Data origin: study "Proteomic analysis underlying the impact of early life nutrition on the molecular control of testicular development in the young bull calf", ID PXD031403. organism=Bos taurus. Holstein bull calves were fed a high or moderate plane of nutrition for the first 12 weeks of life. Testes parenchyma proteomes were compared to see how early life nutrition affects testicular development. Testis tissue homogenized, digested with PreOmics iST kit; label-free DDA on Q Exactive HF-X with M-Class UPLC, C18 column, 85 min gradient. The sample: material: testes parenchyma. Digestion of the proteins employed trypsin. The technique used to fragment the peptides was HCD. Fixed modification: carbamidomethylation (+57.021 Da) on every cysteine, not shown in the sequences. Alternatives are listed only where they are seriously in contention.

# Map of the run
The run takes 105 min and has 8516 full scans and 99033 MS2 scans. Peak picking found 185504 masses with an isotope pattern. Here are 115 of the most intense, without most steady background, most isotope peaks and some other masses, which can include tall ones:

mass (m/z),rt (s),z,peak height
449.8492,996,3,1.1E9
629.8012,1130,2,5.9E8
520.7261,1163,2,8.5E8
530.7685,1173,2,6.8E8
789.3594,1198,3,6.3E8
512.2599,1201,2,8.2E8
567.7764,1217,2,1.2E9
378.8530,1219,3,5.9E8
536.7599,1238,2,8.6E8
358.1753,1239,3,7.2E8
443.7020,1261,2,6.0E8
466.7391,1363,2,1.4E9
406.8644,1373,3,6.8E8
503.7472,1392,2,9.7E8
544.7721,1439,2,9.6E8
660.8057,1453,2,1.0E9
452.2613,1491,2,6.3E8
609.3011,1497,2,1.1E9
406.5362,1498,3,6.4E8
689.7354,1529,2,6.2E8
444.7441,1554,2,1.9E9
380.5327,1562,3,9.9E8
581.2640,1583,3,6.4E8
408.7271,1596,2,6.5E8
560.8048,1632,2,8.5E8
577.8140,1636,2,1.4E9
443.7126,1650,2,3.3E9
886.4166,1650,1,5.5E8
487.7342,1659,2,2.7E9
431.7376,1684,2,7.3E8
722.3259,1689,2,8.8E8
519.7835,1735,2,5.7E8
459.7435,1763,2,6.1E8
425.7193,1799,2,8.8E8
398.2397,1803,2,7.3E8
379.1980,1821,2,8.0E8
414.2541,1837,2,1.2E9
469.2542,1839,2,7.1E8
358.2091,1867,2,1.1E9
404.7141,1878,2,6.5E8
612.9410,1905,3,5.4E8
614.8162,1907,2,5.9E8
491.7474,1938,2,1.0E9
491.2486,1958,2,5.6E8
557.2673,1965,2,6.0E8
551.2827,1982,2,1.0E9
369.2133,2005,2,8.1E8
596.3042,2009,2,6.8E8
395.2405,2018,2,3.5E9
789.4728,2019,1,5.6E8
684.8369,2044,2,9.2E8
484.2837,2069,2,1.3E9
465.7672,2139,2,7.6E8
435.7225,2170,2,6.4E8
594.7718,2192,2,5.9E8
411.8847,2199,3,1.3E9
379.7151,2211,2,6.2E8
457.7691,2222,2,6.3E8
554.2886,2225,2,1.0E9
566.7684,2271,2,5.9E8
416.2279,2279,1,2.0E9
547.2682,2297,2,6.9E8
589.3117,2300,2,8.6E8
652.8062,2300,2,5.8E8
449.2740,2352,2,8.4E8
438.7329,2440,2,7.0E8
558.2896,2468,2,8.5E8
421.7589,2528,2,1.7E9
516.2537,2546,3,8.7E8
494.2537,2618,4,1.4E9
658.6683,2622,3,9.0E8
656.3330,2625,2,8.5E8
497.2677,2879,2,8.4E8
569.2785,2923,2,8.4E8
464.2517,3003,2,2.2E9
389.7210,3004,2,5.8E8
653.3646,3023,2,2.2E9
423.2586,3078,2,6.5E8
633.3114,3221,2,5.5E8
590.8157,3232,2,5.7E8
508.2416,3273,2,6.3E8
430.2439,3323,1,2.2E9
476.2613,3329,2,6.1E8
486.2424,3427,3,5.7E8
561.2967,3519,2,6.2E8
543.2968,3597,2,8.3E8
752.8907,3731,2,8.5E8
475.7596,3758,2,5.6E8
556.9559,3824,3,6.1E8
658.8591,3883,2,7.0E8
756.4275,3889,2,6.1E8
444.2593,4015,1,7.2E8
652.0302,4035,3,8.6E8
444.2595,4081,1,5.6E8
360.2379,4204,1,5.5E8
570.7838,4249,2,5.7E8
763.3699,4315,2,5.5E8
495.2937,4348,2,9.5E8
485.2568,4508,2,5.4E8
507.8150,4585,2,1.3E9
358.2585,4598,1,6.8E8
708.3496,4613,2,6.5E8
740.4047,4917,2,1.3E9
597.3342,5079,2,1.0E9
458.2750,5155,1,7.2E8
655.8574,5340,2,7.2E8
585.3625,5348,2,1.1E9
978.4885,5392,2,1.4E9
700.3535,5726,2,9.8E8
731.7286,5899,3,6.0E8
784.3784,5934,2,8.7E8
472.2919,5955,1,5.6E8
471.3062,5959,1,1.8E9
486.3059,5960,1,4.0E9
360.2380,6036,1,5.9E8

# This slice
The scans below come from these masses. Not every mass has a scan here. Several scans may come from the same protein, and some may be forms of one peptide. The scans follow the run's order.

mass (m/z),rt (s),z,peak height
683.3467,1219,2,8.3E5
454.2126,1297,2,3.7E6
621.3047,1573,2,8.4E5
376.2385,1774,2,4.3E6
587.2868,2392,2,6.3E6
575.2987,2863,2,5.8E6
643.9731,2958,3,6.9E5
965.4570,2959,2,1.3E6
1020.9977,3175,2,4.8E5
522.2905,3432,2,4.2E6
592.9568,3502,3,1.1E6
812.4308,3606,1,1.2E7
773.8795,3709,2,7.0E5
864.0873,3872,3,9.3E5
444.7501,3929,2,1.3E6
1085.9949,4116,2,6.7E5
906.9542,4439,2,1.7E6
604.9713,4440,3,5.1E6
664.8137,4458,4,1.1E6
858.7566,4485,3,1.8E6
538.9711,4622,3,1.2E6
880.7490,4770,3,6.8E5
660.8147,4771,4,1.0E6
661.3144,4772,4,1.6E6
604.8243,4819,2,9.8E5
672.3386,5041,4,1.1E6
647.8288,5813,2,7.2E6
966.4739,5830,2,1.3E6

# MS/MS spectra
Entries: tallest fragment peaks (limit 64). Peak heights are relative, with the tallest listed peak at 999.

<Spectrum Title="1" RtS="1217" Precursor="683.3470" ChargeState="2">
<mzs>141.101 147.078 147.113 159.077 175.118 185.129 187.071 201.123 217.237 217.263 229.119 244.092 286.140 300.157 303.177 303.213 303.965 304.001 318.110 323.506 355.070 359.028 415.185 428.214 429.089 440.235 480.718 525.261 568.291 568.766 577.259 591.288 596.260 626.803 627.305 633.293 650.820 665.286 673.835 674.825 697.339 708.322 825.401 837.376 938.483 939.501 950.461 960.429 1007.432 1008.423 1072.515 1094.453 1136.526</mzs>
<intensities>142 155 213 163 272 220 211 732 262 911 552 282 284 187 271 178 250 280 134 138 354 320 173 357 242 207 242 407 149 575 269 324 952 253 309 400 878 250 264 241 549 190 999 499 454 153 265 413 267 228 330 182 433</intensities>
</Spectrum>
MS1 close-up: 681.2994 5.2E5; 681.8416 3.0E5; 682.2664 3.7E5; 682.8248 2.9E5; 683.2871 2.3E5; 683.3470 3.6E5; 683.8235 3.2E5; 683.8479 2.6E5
Peak identities:
* 175.12 = y1
* 303.18 = y2
* 440.24 = y3
* 568.29 = y4
* 697.34 = y5
* 825.40 = y6
* 938.48 = y7
* 591.29 = y9²⁺
* 626.80 = y10²⁺
* 185.13 = b2
* 300.16 = b3
* 428.21 = b4
* 525.26 = y8-NH3²⁺
* 674.83 = prec-NH3²⁺
* 627.31 = y10²⁺ M+1
Peptide call: IADQIQEQHQR (secure, 99%)

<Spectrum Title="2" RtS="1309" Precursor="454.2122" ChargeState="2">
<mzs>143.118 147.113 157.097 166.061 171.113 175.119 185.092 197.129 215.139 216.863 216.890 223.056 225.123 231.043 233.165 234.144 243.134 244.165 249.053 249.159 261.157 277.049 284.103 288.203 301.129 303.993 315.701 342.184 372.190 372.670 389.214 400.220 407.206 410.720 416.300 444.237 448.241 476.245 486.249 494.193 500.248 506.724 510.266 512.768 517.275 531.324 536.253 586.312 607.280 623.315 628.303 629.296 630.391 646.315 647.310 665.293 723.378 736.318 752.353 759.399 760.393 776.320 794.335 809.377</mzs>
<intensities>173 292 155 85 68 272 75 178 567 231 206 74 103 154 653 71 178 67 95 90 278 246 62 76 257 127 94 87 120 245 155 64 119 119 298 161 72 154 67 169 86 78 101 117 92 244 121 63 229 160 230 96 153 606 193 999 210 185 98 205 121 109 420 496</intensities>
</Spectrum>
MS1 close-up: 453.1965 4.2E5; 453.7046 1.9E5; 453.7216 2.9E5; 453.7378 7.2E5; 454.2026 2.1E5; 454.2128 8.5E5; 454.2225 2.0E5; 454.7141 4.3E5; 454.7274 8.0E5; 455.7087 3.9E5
Peak identities:
* 175.12 = y1
* 407.21 = y3
* 536.25 = y4
* 665.29 = y5
* 794.34 = y6
* 243.13 = b2
* 776.32 = y6-H2O
* 225.12 = b2-H2O
* 215.14 = a2
Peptide call: LEEETMR (secure, 98%)
Likely also present: VGEFSGANK (2+), giving y1 147.11, b2 157.10, y2 261.16, y4 389.21, y5 476.25, y6 623.32, y7 752.35, y8 809.38

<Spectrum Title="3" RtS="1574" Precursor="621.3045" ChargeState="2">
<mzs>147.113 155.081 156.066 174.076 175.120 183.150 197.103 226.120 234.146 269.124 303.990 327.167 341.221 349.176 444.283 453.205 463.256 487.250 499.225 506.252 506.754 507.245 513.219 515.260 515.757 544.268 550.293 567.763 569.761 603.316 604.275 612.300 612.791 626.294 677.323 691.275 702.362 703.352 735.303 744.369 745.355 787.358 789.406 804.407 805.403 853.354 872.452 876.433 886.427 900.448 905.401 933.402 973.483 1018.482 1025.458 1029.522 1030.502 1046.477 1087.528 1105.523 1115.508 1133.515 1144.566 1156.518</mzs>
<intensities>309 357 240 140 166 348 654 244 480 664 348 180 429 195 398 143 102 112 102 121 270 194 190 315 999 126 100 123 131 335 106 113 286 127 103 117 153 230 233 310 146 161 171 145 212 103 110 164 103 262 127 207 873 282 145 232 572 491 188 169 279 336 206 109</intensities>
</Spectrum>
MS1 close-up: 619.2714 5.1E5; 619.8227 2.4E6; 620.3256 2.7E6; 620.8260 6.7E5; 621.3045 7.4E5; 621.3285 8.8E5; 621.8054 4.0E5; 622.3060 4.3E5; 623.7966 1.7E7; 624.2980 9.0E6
Peak identities:
* 147.11 = y1
* 444.28 = y4
* 702.36 = y6
* 789.41 = y7
* 876.43 = y8
* 973.48 = y9
* 487.25 = y9²⁺
* 1087.53 = y10
* 544.27 = y10²⁺
* 1144.57 = y11
* 155.08 = b2
* 269.12 = b3
* 453.21 = b5
* 612.30 = prec-H2O²⁺
* 612.79 = prec-NH3²⁺
Peptide call: PGNPSSEEPSIK (secure, 98%)

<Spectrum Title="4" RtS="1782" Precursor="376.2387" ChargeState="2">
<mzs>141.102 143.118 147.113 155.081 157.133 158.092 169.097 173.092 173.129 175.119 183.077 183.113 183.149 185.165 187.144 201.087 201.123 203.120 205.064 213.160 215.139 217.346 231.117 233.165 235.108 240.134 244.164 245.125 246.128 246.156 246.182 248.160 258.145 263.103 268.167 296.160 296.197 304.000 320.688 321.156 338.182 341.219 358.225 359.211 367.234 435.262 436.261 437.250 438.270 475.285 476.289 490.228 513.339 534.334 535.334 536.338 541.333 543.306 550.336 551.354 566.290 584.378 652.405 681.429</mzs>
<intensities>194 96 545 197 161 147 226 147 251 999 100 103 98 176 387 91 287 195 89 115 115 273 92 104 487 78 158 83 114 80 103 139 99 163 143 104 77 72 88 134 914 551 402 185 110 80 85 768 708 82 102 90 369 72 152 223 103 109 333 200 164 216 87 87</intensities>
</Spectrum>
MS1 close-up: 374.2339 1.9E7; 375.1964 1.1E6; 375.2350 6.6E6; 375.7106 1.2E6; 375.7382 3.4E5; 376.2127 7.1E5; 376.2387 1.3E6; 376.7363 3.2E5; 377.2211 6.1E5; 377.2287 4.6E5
Peak identities:
* 147.11 = y1
* 244.16 = y2
* 341.22 = y3
* 438.27 = y4
* 551.35 = y5
* 652.41 = y6
* 201.12 = b2
* 534.33 = y5-NH3
* 183.11 = b2-H2O
* 296.20 = b3-H2O
* 173.13 = a2
* 367.23 = prec-H2O²⁺
Peptide call: VTLPPPK (secure, 99%)

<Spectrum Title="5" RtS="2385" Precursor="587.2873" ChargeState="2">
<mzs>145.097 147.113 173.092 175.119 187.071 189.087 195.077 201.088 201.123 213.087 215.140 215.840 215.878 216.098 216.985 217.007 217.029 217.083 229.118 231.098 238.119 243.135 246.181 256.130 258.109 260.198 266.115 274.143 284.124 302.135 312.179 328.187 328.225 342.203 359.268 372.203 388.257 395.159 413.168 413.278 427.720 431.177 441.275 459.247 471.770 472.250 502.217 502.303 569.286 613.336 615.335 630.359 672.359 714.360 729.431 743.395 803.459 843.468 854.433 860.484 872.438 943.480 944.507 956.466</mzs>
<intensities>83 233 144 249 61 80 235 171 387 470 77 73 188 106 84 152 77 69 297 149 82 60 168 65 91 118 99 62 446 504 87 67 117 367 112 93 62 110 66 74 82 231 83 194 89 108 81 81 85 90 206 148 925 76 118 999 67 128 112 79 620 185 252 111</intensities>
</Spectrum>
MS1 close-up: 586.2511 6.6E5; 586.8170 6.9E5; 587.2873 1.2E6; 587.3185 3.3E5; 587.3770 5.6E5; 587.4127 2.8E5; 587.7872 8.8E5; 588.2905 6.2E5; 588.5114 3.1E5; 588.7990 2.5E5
Peak identities:
* 175.12 = y1
* 312.18 = y2
* 459.25 = y3
* 615.34 = y5
* 672.36 = y6
* 743.40 = y7
* 372.20 = y7²⁺
* 872.44 = y8
* 943.48 = y9
* 231.10 = b2
* 302.14 = b3
* 431.18 = b4
* 502.22 = b5
* 854.43 = y8-H2O
* 427.72 = y8-H2O²⁺
* 213.09 = b2-H2O
* 284.12 = b3-H2O
* 413.17 = b4-H2O
* 274.14 = a3
* 145.10 = int TA-CO
* 173.09 = int TA
* 201.09 = int AE
* 258.11 = int EAG
Peptide call: [Acetyl]-STAEAGGVFHR (secure, 99%)

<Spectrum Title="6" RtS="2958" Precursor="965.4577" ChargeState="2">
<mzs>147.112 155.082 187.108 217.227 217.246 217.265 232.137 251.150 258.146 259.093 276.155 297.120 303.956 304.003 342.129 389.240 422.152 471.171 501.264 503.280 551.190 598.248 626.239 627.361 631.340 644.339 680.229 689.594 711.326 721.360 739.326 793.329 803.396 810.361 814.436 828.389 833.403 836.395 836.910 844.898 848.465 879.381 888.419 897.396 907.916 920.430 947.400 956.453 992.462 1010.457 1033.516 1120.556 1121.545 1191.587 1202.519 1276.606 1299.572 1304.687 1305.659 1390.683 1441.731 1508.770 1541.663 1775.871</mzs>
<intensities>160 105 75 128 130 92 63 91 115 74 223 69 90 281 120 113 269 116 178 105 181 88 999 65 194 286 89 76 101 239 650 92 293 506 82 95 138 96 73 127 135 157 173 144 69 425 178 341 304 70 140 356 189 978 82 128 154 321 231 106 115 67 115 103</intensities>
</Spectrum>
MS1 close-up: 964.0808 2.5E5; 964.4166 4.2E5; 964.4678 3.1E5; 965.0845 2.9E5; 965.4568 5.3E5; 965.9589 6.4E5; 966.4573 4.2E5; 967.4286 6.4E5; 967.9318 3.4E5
Peak identities:
* 147.11 = y1
* 276.16 = y2
* 389.24 = y3
* 503.28 = y4
* 631.34 = y5
* 833.40 = y7
* 920.43 = y8
* 1033.52 = y9
* 1120.56 = y10
* 1191.59 = y11
* 1304.69 = y12
* 1441.73 = y13
* 721.36 = y13²⁺
* 259.09 = b2
* 626.24 = b5
* 739.33 = b6
* 810.36 = b7
* 897.40 = b8
* 1299.57 = b12
* 1541.66 = b14
* 258.15 = y2-H2O
* 342.13 = b3-H2O
* 471.17 = b4-H2O
* 879.38 = b8-H2O
* 992.46 = b9-H2O
* 598.25 = a5
* 711.33 = a6
* 956.45 = prec-H2O²⁺
* 251.15 = int HI
Peptide call: [Acetyl]-SETEHIASISSDQNIEK (secure, 99%)

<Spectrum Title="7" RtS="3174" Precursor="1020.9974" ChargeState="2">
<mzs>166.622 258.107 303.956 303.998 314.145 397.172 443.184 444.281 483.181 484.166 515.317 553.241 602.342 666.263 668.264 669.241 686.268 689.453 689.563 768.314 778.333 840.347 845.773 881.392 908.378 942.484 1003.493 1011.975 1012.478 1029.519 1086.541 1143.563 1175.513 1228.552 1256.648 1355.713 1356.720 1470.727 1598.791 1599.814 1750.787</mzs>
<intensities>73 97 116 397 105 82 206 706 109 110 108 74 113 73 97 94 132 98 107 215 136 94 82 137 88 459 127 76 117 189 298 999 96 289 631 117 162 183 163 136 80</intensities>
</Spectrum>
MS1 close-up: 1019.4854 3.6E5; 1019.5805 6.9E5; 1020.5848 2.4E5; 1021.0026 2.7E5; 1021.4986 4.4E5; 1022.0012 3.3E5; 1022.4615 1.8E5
Peak identities:
* 444.28 = y4
* 515.32 = y5
* 602.34 = y6
* 942.48 = y9
* 1029.52 = y10
* 1086.54 = y11
* 1143.56 = y12
* 1256.65 = y13
* 1355.71 = y14
* 1470.73 = y15
* 1598.79 = y17
* 314.15 = b3
* 443.18 = b4
* 686.27 = b7
* 1012.48 = b11
* 483.18 = b5-NH3
* 553.24 = b6-H2O
* 668.26 = b7-H2O
* 669.24 = b7-NH3
* 768.31 = b8-NH3
* 881.39 = b9-NH3
* 1011.98 = prec-H2O²⁺
* 258.11 = int QE
* 1356.72 = y14 M+1
Peptide call: ANQEGADVLGGSPQDSAPSLK (secure, 99%)

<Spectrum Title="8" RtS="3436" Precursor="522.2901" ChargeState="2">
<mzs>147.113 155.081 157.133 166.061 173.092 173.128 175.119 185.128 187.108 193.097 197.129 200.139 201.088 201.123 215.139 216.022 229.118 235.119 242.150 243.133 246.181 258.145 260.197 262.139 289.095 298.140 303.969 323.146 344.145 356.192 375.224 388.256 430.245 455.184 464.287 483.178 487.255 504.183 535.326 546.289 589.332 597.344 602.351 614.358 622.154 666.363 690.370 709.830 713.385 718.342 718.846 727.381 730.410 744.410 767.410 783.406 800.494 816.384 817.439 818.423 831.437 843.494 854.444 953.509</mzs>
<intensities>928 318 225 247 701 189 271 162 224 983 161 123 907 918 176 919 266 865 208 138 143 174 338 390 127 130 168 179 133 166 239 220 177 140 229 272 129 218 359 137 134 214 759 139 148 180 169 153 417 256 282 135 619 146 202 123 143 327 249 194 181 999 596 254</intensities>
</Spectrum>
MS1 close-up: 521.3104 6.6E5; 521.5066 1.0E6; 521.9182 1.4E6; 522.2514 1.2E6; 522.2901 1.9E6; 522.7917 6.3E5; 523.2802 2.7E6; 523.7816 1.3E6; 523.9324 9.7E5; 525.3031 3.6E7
Peak identities:
* 147.11 = y1
* 262.14 = y2
* 375.22 = y3
* 602.35 = y5
* 730.41 = y6
* 843.49 = y7
* 201.09 = b2
* 713.39 = y6-NH3
* 173.09 = a2
* 356.19 = int IQN
Peptide call: AEIQNLLDK (secure, 99%)
Likely also present: GACANHVSTMAGFLK (3+), giving y2 260.20, b3 289.10, y4 464.29, y5 535.33, y6 666.36, y7 767.41, y8 854.44, y9 953.51

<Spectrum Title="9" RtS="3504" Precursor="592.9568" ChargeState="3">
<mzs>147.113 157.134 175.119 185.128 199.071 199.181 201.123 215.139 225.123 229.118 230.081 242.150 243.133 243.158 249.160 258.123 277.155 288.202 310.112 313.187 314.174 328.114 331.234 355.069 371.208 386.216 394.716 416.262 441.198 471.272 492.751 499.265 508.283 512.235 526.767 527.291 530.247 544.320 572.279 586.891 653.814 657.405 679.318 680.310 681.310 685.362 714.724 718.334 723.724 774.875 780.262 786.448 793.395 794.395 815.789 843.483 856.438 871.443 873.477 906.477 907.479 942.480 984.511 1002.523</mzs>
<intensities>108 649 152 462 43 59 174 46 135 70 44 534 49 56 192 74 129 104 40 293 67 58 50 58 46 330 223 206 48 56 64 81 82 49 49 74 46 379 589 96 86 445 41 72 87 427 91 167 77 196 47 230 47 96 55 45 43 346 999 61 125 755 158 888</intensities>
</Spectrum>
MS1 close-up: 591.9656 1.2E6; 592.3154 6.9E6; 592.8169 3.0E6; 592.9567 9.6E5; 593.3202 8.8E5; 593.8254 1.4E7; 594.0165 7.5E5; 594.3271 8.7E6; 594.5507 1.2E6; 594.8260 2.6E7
Peak identities:
* 175.12 = y1
* 653.81 = y11²⁺
* 718.33 = y12²⁺
* 774.88 = y13²⁺
* 229.12 = b2
* 201.12 = a2
Peptide call: DILEQTRAEADTVCR (uncertain, 50%) / DLLEQTRAEADTVCR (outside chance, 30%)
Leucine and isoleucine cannot be told apart here.

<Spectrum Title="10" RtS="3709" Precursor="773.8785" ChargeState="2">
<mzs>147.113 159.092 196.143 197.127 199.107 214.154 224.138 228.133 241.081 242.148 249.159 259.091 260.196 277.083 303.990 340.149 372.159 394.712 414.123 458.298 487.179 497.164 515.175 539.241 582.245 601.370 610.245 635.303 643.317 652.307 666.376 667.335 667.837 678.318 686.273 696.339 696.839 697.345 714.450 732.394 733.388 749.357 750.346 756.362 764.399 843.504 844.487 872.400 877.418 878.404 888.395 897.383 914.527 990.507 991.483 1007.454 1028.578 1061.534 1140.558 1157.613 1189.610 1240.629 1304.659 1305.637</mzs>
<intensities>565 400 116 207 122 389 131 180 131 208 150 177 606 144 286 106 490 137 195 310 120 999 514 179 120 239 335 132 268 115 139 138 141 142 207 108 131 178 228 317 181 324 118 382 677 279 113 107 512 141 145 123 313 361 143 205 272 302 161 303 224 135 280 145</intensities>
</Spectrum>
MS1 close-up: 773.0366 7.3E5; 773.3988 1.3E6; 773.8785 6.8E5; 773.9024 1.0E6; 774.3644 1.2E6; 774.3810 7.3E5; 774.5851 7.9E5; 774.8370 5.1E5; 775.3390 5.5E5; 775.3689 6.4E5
Peak identities:
* 678.32 = y5
* 749.36 = y6
* 877.42 = y7
* 990.51 = y8
* 1061.53 = y9
* 1189.61 = y10
* 259.09 = b2
* 241.08 = b2-H2O
* 340.15 = b3-H2O
* 539.24 = b5-H2O
Peptide call: EEVQALQAELTCR (secure, 99%)

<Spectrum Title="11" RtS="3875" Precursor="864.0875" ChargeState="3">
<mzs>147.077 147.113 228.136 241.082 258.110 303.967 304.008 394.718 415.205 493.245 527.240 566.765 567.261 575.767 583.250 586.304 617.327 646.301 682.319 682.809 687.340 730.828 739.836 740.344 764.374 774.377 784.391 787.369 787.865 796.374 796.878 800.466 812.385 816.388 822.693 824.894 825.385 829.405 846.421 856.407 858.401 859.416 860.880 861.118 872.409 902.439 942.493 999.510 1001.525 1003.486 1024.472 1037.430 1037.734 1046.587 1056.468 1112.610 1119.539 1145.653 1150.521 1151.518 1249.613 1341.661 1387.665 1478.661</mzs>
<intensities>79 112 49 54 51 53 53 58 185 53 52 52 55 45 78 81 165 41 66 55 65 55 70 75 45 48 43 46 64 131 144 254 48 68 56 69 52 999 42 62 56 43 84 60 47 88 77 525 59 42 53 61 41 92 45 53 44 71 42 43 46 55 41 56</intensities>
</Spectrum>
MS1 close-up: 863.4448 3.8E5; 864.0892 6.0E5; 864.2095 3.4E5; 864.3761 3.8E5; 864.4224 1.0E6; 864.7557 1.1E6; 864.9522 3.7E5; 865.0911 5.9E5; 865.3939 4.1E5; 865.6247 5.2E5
Peak identities:
* 147.11 = y1
* 617.33 = y6
* 829.41 = y8
* 415.21 = y8²⁺
* 942.49 = y9
* 999.51 = y10
* 1112.61 = y11
* 1341.66 = y13
* 586.30 = b5
* 687.34 = b6
* 774.38 = b7
* 902.44 = b8
* 1003.49 = b9
* 1150.52 = b10
* 575.77 = b10²⁺
* 682.81 = b12²⁺
* 1478.66 = b13
* 739.84 = b13²⁺
* 796.37 = b14²⁺
* 824.89 = b15²⁺
* 812.39 = y8-NH3
* 1119.54 = y21-NH3²⁺
* 493.25 = b9-H2O²⁺
* 566.77 = b10-H2O²⁺
* 567.26 = b10-NH3²⁺
* 730.83 = b13-H2O²⁺
* 787.37 = b14-H2O²⁺
* 787.87 = b14-NH3²⁺
* 816.39 = b15-NH3²⁺
* 872.41 = b16-H2O²⁺
* 858.40 = prec-NH3³⁺
* 228.14 = int NL
* 258.11 = int QE
* 740.34 = b13²⁺ M+1
* 796.88 = b14²⁺ M+1
* 1151.52 = b10 M+1
Peptide call: TAYHLTSQTM[Oxidation]VDNLGLPDGQEGVK (secure, 99%)

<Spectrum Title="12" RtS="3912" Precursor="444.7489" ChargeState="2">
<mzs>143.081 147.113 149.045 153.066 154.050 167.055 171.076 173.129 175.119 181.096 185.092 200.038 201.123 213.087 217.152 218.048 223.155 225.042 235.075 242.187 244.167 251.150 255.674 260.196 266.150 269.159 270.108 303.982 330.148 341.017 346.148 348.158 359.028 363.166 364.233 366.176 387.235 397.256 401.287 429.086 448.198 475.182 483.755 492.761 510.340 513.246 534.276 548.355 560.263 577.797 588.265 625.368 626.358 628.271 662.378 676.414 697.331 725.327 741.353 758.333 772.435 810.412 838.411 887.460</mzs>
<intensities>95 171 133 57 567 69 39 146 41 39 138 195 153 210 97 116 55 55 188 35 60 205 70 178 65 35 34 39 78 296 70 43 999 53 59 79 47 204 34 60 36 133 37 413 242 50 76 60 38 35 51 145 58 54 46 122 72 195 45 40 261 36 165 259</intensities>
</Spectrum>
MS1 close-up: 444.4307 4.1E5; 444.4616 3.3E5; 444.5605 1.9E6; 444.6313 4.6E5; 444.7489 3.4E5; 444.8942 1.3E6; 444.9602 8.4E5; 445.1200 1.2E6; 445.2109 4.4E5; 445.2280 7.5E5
Peak identities:
* 175.12 = y1
* 401.29 = y3
* 548.36 = y4
* 676.41 = y6
* 387.24 = y7²⁺
* 213.09 = b2
* 270.11 = b3
* 185.09 = a2
Peptide call: DPGAFLIR (favoured, 80%) / PDGAFLIR (outside chance, 5%)
Different peptides fit this precursor.
Likely also present: ISM[Oxidation]PDFDLHLK (3+), giving y1 147.11, b2 201.12, y2 260.20, b3 348.16, y3 397.26, y4 510.34, y5 625.37, y6 772.44, y7 887.46

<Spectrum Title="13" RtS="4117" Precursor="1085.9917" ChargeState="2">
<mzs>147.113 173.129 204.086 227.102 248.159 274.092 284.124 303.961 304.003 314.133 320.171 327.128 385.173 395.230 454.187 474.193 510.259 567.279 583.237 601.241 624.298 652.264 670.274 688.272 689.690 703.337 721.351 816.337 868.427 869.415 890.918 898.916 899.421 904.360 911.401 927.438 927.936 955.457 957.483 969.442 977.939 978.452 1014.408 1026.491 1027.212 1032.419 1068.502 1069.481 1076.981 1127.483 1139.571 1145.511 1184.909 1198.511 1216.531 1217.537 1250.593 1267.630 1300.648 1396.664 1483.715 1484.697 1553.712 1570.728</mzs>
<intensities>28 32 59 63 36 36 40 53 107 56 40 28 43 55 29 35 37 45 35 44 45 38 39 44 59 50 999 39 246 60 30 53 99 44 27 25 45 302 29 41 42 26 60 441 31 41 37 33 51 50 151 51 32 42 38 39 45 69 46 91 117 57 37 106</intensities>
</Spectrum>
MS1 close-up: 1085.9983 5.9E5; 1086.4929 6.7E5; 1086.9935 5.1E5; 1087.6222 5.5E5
Peak identities:
* 147.11 = y1
* 248.16 = y2
* 395.23 = y3
* 510.26 = y4
* 567.28 = y5
* 624.30 = y6
* 721.35 = y7
* 868.43 = y8
* 955.46 = y9
* 1026.49 = y10
* 1139.57 = y11
* 1267.63 = y12
* 1396.66 = y13
* 1483.72 = y14
* 1570.73 = y15
* 898.92 = y17²⁺
* 927.44 = y18²⁺
* 977.94 = y19²⁺
* 601.24 = b6
* 688.27 = b7
* 904.36 = b9
* 1032.42 = b10
* 1145.51 = b11
* 1216.53 = b12
* 703.34 = y7-H2O
* 1250.59 = y12-NH3
* 1553.71 = y15-NH3
* 969.44 = y19-NH3²⁺
* 454.19 = b5-H2O
* 583.24 = b6-H2O
* 670.27 = b7-H2O
* 1014.41 = b10-H2O
* 1127.48 = b11-H2O
* 1198.51 = b12-H2O
* 1076.98 = prec-H2O²⁺
* 227.10 = int PE
* 284.12 = int GPE
* 314.13 = int PES
* 327.13 = int PGGD
* 385.17 = int TGPE
* 899.42 = y17²⁺ M+1
* 927.94 = y18²⁺ M+1
* 1217.54 = b12 M+1
Peptide call: TDTGPESSEQIASFPGGDFTK (secure, 99%)

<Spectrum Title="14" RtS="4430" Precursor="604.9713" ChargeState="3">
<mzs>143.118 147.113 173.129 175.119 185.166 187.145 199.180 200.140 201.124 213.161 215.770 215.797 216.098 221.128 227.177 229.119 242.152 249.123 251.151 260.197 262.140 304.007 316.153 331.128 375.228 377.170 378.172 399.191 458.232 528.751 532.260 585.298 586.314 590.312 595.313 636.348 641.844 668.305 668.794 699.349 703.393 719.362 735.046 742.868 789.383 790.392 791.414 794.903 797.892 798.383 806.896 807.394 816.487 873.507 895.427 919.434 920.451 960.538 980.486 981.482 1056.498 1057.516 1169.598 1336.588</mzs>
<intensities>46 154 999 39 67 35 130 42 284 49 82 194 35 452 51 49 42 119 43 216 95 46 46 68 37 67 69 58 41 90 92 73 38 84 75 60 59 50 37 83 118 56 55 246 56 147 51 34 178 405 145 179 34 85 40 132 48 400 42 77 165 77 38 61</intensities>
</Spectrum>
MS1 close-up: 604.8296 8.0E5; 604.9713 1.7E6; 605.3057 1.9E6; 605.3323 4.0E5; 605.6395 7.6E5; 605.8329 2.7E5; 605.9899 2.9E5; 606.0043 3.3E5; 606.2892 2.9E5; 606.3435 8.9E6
Peak identities:
* 147.11 = y1
* 260.20 = y2
* 375.23 = y3
* 590.31 = y5
* 719.36 = y6
* 790.39 = y7
* 919.43 = y8
* 1056.50 = y9
* 528.75 = y9²⁺
* 1169.60 = y10
* 585.30 = y10²⁺
* 641.84 = y11²⁺
* 699.35 = y12²⁺
* 742.87 = y13²⁺
* 806.90 = y14²⁺
* 201.12 = b2
* 797.89 = y14-H2O²⁺
* 798.38 = y14-NH3²⁺
* 399.19 = b4-NH3
* 173.13 = a2
* 199.18 = int IL-CO
* 216.10 = int QS
* 227.18 = int IL
* 229.12 = int DI
* 242.15 = int LQ
* 251.15 = int LH
* 316.15 = int SDI
* 331.13 = int QSD
* 807.39 = y14²⁺ M+1
Peptide call: SLQSDILHEAESQDLK (secure, 99%)

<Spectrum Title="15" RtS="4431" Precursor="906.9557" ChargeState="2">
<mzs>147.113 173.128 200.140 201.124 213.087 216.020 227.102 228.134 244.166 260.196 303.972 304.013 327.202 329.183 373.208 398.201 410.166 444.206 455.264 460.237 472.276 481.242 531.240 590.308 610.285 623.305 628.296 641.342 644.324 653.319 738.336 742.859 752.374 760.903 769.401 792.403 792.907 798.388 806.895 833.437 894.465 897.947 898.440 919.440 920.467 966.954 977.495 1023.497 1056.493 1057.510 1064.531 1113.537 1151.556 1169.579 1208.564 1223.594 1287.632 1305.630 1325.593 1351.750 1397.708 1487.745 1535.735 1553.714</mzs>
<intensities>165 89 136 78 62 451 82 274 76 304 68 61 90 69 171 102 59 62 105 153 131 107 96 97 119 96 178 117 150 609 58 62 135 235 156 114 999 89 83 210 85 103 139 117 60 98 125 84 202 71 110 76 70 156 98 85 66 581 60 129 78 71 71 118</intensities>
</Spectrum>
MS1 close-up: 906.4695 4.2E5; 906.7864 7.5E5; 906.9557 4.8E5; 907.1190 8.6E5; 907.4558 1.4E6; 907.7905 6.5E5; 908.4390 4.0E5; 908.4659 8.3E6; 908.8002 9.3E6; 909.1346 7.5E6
The same neutral mass as scan 14, in a different charge state and at about the same time. Shared peaks include scan 14's y1, y2, y5, y8, y9, y10, y13²⁺ and y14²⁺.
Peak identities:
* 147.11 = y1
* 260.20 = y2
* 590.31 = y5
* 919.44 = y8
* 1056.49 = y9
* 1169.58 = y10
* 1397.71 = y12
* 742.86 = y13²⁺
* 806.90 = y14²⁺
* 201.12 = b2
* 329.18 = b3
* 531.24 = b5
* 644.32 = b6
* 894.47 = b8
* 1023.50 = b9
* 1223.59 = b11
* 1553.71 = b14
* 1151.56 = y10-H2O
* 798.39 = y14-NH3²⁺
* 398.20 = b4-H2O
* 173.13 = a2
* 897.95 = prec-H2O²⁺
* 898.44 = prec-NH3²⁺
* 444.21 = int LQSD
Peptide call: SLQSDILHEAESQDLK (secure, 99%)

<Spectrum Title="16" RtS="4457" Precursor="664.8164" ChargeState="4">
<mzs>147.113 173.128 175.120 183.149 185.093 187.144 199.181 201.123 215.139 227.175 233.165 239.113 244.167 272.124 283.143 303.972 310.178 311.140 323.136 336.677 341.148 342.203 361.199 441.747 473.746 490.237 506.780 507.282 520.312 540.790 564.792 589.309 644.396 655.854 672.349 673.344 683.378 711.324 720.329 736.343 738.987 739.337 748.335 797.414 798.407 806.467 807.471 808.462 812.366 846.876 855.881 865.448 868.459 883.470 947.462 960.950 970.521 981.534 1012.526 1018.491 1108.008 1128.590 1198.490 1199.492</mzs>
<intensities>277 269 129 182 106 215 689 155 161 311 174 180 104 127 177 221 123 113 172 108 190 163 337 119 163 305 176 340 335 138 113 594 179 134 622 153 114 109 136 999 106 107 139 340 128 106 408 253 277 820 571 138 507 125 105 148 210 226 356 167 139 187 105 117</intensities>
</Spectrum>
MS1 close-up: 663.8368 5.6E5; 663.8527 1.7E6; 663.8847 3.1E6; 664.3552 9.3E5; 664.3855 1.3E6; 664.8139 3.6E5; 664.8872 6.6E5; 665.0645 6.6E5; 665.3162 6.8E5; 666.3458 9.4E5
Peak identities:
* 175.12 = y1
* 361.20 = y2
* 490.24 = y3
* 589.31 = y4
* 736.34 = y5
* 473.75 = y7²⁺
* 798.41 = y13²⁺
* 272.12 = b3
* 1198.49 = b10
* 748.34 = b13²⁺
* 812.37 = b14²⁺
* 855.88 = b15²⁺
* 960.95 = b17²⁺
* 441.75 = y7-CH4SO²⁺
* 672.35 = y11-H2O²⁺
* 739.34 = b13-H2O²⁺
* 846.88 = b15-H2O²⁺
* 1199.49 = b10 M+1
Peptide call: GDVYTCHVEHPSLQSPIM[Oxidation]VEWR (probable, 90%)

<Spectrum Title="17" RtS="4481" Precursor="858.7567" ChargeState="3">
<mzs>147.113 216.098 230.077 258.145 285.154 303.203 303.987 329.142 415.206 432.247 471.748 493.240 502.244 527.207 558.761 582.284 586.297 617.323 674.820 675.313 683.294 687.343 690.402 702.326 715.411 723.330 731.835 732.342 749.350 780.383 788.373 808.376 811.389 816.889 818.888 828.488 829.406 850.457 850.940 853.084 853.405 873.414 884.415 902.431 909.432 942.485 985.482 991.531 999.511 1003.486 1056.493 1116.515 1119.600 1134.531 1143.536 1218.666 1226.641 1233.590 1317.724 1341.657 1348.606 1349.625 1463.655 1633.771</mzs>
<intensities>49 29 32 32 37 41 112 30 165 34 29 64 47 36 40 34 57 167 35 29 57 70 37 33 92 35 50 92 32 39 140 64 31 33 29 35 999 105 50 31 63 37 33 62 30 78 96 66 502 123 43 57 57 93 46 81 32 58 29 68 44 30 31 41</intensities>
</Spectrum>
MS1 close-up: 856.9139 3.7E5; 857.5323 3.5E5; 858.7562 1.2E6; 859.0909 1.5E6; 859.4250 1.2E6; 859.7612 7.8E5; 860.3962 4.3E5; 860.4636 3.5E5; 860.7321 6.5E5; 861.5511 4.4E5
Relative to scan 11, the neutral mass is about 15.99 Da lighter. The peaks in common include that scan's b9, y1, y6, y8, y8²⁺, y9, y10 and y13. Moved by the same mass, divided by the ion's charge: scan 11's b10 to 1134.53, b12²⁺ to 674.82, b13²⁺ to 731.84, b14²⁺ to 788.37, b15²⁺ to 816.89.
Peak identities:
* 147.11 = y1
* 303.20 = y3
* 432.25 = y4
* 617.32 = y6
* 732.34 = y7
* 829.41 = y8
* 415.21 = y8²⁺
* 942.49 = y9
* 471.75 = y9²⁺
* 999.51 = y10
* 1226.64 = y12
* 1341.66 = y13
* 586.30 = b5
* 687.34 = b6
* 902.43 = b8
* 1003.49 = b9
* 502.24 = b9²⁺
* 1134.53 = b10
* 1233.59 = b11
* 1348.61 = b12
* 674.82 = b12²⁺
* 731.84 = b13²⁺
* 788.37 = b14²⁺
* 816.89 = b15²⁺
* 873.41 = b16²⁺
* 811.39 = y8-H2O
* 884.42 = b8-H2O
* 985.48 = b9-H2O
* 493.24 = b9-H2O²⁺
* 1116.52 = b10-H2O
* 558.76 = b10-H2O²⁺
* 723.33 = b13-NH3²⁺
* 808.38 = b15-NH3²⁺
* 853.08 = prec-NH3³⁺
* 216.10 = int SQ
* 230.08 = int DN
* 285.15 = int NLG
* 527.21 = int PDGQE
Peptide call: TAYHLTSQTMVDNLGLPDGQEGVK (secure, 99%)

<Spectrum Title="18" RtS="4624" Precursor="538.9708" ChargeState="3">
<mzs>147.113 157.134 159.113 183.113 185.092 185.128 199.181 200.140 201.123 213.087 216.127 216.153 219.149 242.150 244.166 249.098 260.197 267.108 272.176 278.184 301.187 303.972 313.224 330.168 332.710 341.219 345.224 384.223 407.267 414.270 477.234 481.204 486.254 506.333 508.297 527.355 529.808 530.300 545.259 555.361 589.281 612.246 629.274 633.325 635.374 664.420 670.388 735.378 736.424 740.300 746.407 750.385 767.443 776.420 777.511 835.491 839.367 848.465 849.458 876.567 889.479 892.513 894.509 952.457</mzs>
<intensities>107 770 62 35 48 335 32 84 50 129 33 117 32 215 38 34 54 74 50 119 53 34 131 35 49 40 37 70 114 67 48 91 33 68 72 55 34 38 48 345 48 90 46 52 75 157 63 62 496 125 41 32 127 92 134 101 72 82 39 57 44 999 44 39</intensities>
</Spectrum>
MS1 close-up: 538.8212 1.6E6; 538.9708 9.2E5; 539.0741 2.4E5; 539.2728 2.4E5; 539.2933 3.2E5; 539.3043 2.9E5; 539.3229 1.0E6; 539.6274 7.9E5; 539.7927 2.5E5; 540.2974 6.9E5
Peak identities:
* 345.22 = y3
* 555.36 = y5
* 278.18 = y5²⁺
* 670.39 = y6
* 767.44 = y7
* 384.22 = y7²⁺
* 735.38 = b8
* 848.47 = b9
Peptide call: GVPHSLSGLPDPLVAR (probable, 90%)
Likely also present: HEVDMQVLHLLGPK (3+), giving y1 147.11, y2 244.17, b2 267.11, y3 301.19, y4 414.27, b4 481.20, y5 527.36, b5 612.25, b6 740.30, b7 839.37, y8 876.57, b8 952.46

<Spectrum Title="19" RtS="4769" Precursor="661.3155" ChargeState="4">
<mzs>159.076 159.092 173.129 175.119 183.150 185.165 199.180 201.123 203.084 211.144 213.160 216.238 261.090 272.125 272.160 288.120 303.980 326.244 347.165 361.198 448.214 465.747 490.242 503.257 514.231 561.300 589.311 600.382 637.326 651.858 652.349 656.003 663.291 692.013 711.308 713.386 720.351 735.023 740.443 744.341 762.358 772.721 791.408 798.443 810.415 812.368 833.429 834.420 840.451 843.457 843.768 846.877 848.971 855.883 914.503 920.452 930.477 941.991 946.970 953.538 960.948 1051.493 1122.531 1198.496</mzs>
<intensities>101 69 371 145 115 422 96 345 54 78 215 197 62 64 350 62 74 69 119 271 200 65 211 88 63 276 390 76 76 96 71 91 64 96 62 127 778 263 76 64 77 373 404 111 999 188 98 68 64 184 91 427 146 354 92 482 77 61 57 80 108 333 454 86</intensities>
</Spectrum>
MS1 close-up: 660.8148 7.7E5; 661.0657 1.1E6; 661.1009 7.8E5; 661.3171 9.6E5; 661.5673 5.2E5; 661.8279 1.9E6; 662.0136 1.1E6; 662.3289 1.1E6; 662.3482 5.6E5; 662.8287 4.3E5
Peak identities:
* 175.12 = y1
* 361.20 = y2
* 490.24 = y3
* 589.31 = y4
* 720.35 = y5
* 833.43 = y6
* 465.75 = y7²⁺
* 272.13 = b3
* 1198.50 = b10
* 812.37 = b14²⁺
* 855.88 = b15²⁺
* 960.95 = b17²⁺
* 846.88 = b15-H2O²⁺
* 159.09 = imm. W
Peptide call: GDVYTCHVEHPSLQSPIMVEWR picked at isotope +2 (probable, 90%)

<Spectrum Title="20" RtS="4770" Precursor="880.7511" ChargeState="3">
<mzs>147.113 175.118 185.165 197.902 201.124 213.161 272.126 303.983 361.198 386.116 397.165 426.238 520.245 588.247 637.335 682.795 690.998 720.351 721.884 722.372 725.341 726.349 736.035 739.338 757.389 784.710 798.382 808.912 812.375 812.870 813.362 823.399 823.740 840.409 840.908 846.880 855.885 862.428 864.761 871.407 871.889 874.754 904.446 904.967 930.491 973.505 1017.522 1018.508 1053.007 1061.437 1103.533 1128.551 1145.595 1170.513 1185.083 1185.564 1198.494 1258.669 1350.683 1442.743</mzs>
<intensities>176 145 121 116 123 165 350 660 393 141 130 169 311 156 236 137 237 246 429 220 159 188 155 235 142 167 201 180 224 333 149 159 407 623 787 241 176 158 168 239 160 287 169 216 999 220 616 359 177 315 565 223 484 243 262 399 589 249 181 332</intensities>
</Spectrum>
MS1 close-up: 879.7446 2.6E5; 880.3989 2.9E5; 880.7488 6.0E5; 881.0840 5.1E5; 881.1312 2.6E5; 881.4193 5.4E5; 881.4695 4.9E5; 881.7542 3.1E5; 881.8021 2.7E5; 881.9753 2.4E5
Against scan 16, this peptide measures about 16.01 Da lighter. Recurring here: scan 16's b3, b10, b14²⁺, b15²⁺, y1 and y2. Moved by the same mass: scan 16's y5 to 720.35.
Peak identities:
* 175.12 = y1
* 361.20 = y2
* 720.35 = y5
* 930.49 = y7
* 1017.52 = y8
* 1145.60 = y9
* 1258.67 = y10
* 1442.74 = y12
* 721.88 = y12²⁺
* 904.45 = y15²⁺
* 1053.01 = y17²⁺
* 1103.53 = y18²⁺
* 1185.08 = y19²⁺
* 823.40 = y20³⁺
* 272.13 = b3
* 1061.44 = b9
* 1198.49 = b10
* 812.38 = b14²⁺
* 855.89 = b15²⁺
* 1128.55 = y9-NH3
* 682.80 = b12-H2O²⁺
* 739.34 = b13-H2O²⁺
* 846.88 = b15-H2O²⁺
* 874.75 = prec-H2O³⁺
* 201.12 = int SL
* 397.17 = int CHV
* 426.24 = int PSLQ
* 812.87 = b14²⁺ M+1
* 823.74 = y20³⁺ M+1
Peptide call: GDVYTCHVEHPSLQSPIMVEWR (secure, 99%)

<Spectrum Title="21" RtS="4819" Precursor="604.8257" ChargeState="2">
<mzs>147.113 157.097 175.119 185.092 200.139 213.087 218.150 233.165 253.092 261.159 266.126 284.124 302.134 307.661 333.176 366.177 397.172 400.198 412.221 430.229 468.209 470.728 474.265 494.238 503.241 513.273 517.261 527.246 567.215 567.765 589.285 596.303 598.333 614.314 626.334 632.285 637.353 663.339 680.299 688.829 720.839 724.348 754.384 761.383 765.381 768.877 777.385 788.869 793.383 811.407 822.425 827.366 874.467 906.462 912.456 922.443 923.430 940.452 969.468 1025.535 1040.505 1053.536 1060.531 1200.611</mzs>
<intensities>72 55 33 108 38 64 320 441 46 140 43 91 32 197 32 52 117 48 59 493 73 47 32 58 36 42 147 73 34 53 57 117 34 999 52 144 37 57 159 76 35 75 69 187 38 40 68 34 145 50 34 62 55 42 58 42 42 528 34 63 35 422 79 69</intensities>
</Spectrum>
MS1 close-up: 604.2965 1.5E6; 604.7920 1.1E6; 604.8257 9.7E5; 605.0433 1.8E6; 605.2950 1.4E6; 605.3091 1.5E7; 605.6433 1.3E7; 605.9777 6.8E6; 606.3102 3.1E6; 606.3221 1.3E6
Peak identities:
* 147.11 = y1
* 637.35 = y5
* 596.30 = prec-NH3²⁺
Peptide call: ESELLLFTEK (uncertain, 45%)
Likely also present: FLLDHQGELFPSPDAK (3+), giving y2 218.15, b2 261.16, y3 333.18, y4 430.23, y5 517.26, y6 614.31, b5 626.33, b6 754.38, y7 761.38, b7 811.41, y8 874.47, b8 940.45, b9 1053.54, y10 1060.53, b10 1200.61

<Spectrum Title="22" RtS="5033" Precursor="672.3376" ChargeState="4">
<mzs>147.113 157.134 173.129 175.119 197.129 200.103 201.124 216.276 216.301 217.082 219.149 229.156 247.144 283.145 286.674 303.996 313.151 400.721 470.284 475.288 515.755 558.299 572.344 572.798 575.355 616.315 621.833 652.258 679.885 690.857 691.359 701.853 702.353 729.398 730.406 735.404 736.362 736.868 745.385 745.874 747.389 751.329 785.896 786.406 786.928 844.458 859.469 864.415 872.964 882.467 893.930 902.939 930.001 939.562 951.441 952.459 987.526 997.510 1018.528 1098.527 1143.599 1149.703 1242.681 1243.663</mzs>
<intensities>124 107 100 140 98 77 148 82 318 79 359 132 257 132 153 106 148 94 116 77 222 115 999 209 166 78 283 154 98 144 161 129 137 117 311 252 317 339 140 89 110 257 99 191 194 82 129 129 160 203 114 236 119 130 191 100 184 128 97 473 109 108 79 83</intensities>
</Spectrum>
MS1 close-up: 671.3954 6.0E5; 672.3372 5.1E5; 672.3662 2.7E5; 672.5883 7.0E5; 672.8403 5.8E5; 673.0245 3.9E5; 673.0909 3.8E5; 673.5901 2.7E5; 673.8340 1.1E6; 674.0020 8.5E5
Peak identities:
* 147.11 = y1
* 475.29 = y4
* 572.34 = y5
* 286.67 = y5²⁺
* 735.40 = y6
* 882.47 = y7
* 997.51 = y8
* 1098.53 = y9
* 515.76 = b9²⁺
* 1143.60 = b10
* 1242.68 = b11
* 621.83 = b11²⁺
* 701.85 = b12²⁺
* 902.94 = b16²⁺
* 736.36 = b13-H2O²⁺
* 785.90 = b14-H2O²⁺
* 893.93 = b16-H2O²⁺
* 313.15 = int PSQ
* 702.35 = b12²⁺ M+1
* 736.87 = b13-H2O²⁺ M+1
Peptide call: TEALNHHNLLVCSVTDFYPSQIK (secure, 99%)

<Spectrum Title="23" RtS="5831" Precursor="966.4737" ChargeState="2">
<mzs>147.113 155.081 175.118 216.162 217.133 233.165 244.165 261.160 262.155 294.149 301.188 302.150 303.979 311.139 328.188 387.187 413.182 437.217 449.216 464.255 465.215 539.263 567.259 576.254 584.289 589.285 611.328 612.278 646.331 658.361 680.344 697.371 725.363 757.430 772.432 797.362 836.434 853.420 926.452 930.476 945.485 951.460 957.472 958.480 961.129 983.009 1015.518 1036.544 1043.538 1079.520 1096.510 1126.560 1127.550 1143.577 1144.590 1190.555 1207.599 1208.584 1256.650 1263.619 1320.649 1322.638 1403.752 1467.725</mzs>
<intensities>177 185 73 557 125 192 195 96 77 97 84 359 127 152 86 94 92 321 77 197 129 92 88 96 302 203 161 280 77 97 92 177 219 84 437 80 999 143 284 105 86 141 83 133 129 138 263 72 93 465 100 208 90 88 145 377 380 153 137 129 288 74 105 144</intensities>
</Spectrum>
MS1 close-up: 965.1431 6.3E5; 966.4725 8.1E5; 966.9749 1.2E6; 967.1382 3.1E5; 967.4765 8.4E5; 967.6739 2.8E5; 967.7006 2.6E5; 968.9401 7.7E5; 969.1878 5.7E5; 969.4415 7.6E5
Peak identities:
* 147.11 = y1
* 294.15 = y2
* 464.26 = y4
* 611.33 = y5
* 836.43 = y7
* 951.46 = y8
* 1079.52 = y10
* 1207.60 = y11
* 1320.65 = y12
* 1467.73 = y13
* 155.08 = b2
* 302.15 = b3
* 465.22 = b4
* 612.28 = b5
* 725.36 = b6
* 853.42 = b7
* 1096.51 = b10
* 772.43 = y7-CH4SO
* 1015.52 = y10-CH4SO
* 1143.58 = y11-CH4SO
* 1190.56 = y11-NH3
* 437.22 = a4
* 584.29 = a5
* 697.37 = a6
* 957.47 = prec-H2O²⁺
* 233.17 = int FI-CO
* 261.16 = int FI
* 311.14 = int FY
Peptide call: GPFYFIQGADPQFGLM[Oxidation]K (secure, 99%)

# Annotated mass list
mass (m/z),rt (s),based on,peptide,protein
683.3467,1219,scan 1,IADQIQEQHQR,CCDC186
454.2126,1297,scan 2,LEEETMR,ECHDC3
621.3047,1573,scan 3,PGNPSSEEPSIK,FAM193B
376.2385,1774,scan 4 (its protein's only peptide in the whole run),VTLPPPK,MRPL51 (rests on one peptide)
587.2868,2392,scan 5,[Acetyl]-STAEAGGVFHR,CPPED1
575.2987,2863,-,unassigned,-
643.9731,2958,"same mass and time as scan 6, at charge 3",[Acetyl]-SETEHIASISSDQNIEK,CCDC186
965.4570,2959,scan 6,[Acetyl]-SETEHIASISSDQNIEK,CCDC186
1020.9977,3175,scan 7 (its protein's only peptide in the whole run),ANQEGADVLGGSPQDSAPSLK,LDLRAP1 (rests on one peptide)
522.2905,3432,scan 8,AEIQNLLDK,CCDC186
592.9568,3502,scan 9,DILEQTRAEADTVCR (only a guess),"BOLA-DQB1, if the peptide is right"
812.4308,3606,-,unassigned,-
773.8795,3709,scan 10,EEVQALQAELTCR,CCDC186
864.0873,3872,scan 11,TAYHLTSQTM[Oxidation]VDNLGLPDGQEGVK,ECHDC3
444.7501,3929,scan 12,DPGAFLIR (uncertain),"TNS2, if the peptide is right"
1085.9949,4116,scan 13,TDTGPESSEQIASFPGGDFTK,CCDC186
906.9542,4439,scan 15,SLQSDILHEAESQDLK,ECHDC3
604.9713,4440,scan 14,SLQSDILHEAESQDLK,ECHDC3
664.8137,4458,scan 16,GDVYTCHVEHPSLQSPIM[Oxidation]VEWR,a variant or close relative of BOLA-DQB1
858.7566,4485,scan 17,TAYHLTSQTMVDNLGLPDGQEGVK,ECHDC3
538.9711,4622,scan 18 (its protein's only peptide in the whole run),GVPHSLSGLPDPLVAR,KIDINS220 (rests on one peptide)
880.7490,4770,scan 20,GDVYTCHVEHPSLQSPIMVEWR,a variant or close relative of BOLA-DQB1
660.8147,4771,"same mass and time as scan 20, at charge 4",GDVYTCHVEHPSLQSPIMVEWR,a variant or close relative of BOLA-DQB1
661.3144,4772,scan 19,GDVYTCHVEHPSLQSPIMVEWR picked at isotope +2,a variant or close relative of BOLA-DQB1
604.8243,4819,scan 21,ESELLLFTEK (only a guess),"CCDC186, if the peptide is right"
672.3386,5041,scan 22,TEALNHHNLLVCSVTDFYPSQIK,BOLA-DQB1
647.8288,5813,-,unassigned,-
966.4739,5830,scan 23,GPFYFIQGADPQFGLM[Oxidation]K,CPPED1

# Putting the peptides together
- Scans 1, 6, 8, 10 and 13: 5 peptides of Coiled-coil domain containing 186 (CCDC186, F1MFA7). These scans cover residues 2-18, 83-103, 532-540, 543-553 and 651-663 of its 904 residues. Scan 21 may belong here too.
- Scans 2, 11, 14, 15 and 17: 3 peptides of Enoyl-CoA hydratase domain-containing protein 3, mitochondrial (ECHDC3, E1BLR8). These scans cover residues 77-92, 229-235 and 265-288 of its 300 residues.
- Scans 5 and 23: 2 peptides of Serine/threonine-protein phosphatase CPPED1 (CPPED1, Q58DC0). These scans cover residues 2-12 and 31-47 of its 313 residues.
- Scans 16, 19, 20 and 22: 2 peptides of MHC class II antigen (BOLA-DQB1, G3MWT2) or of its close relatives. Scan 9 may belong here too.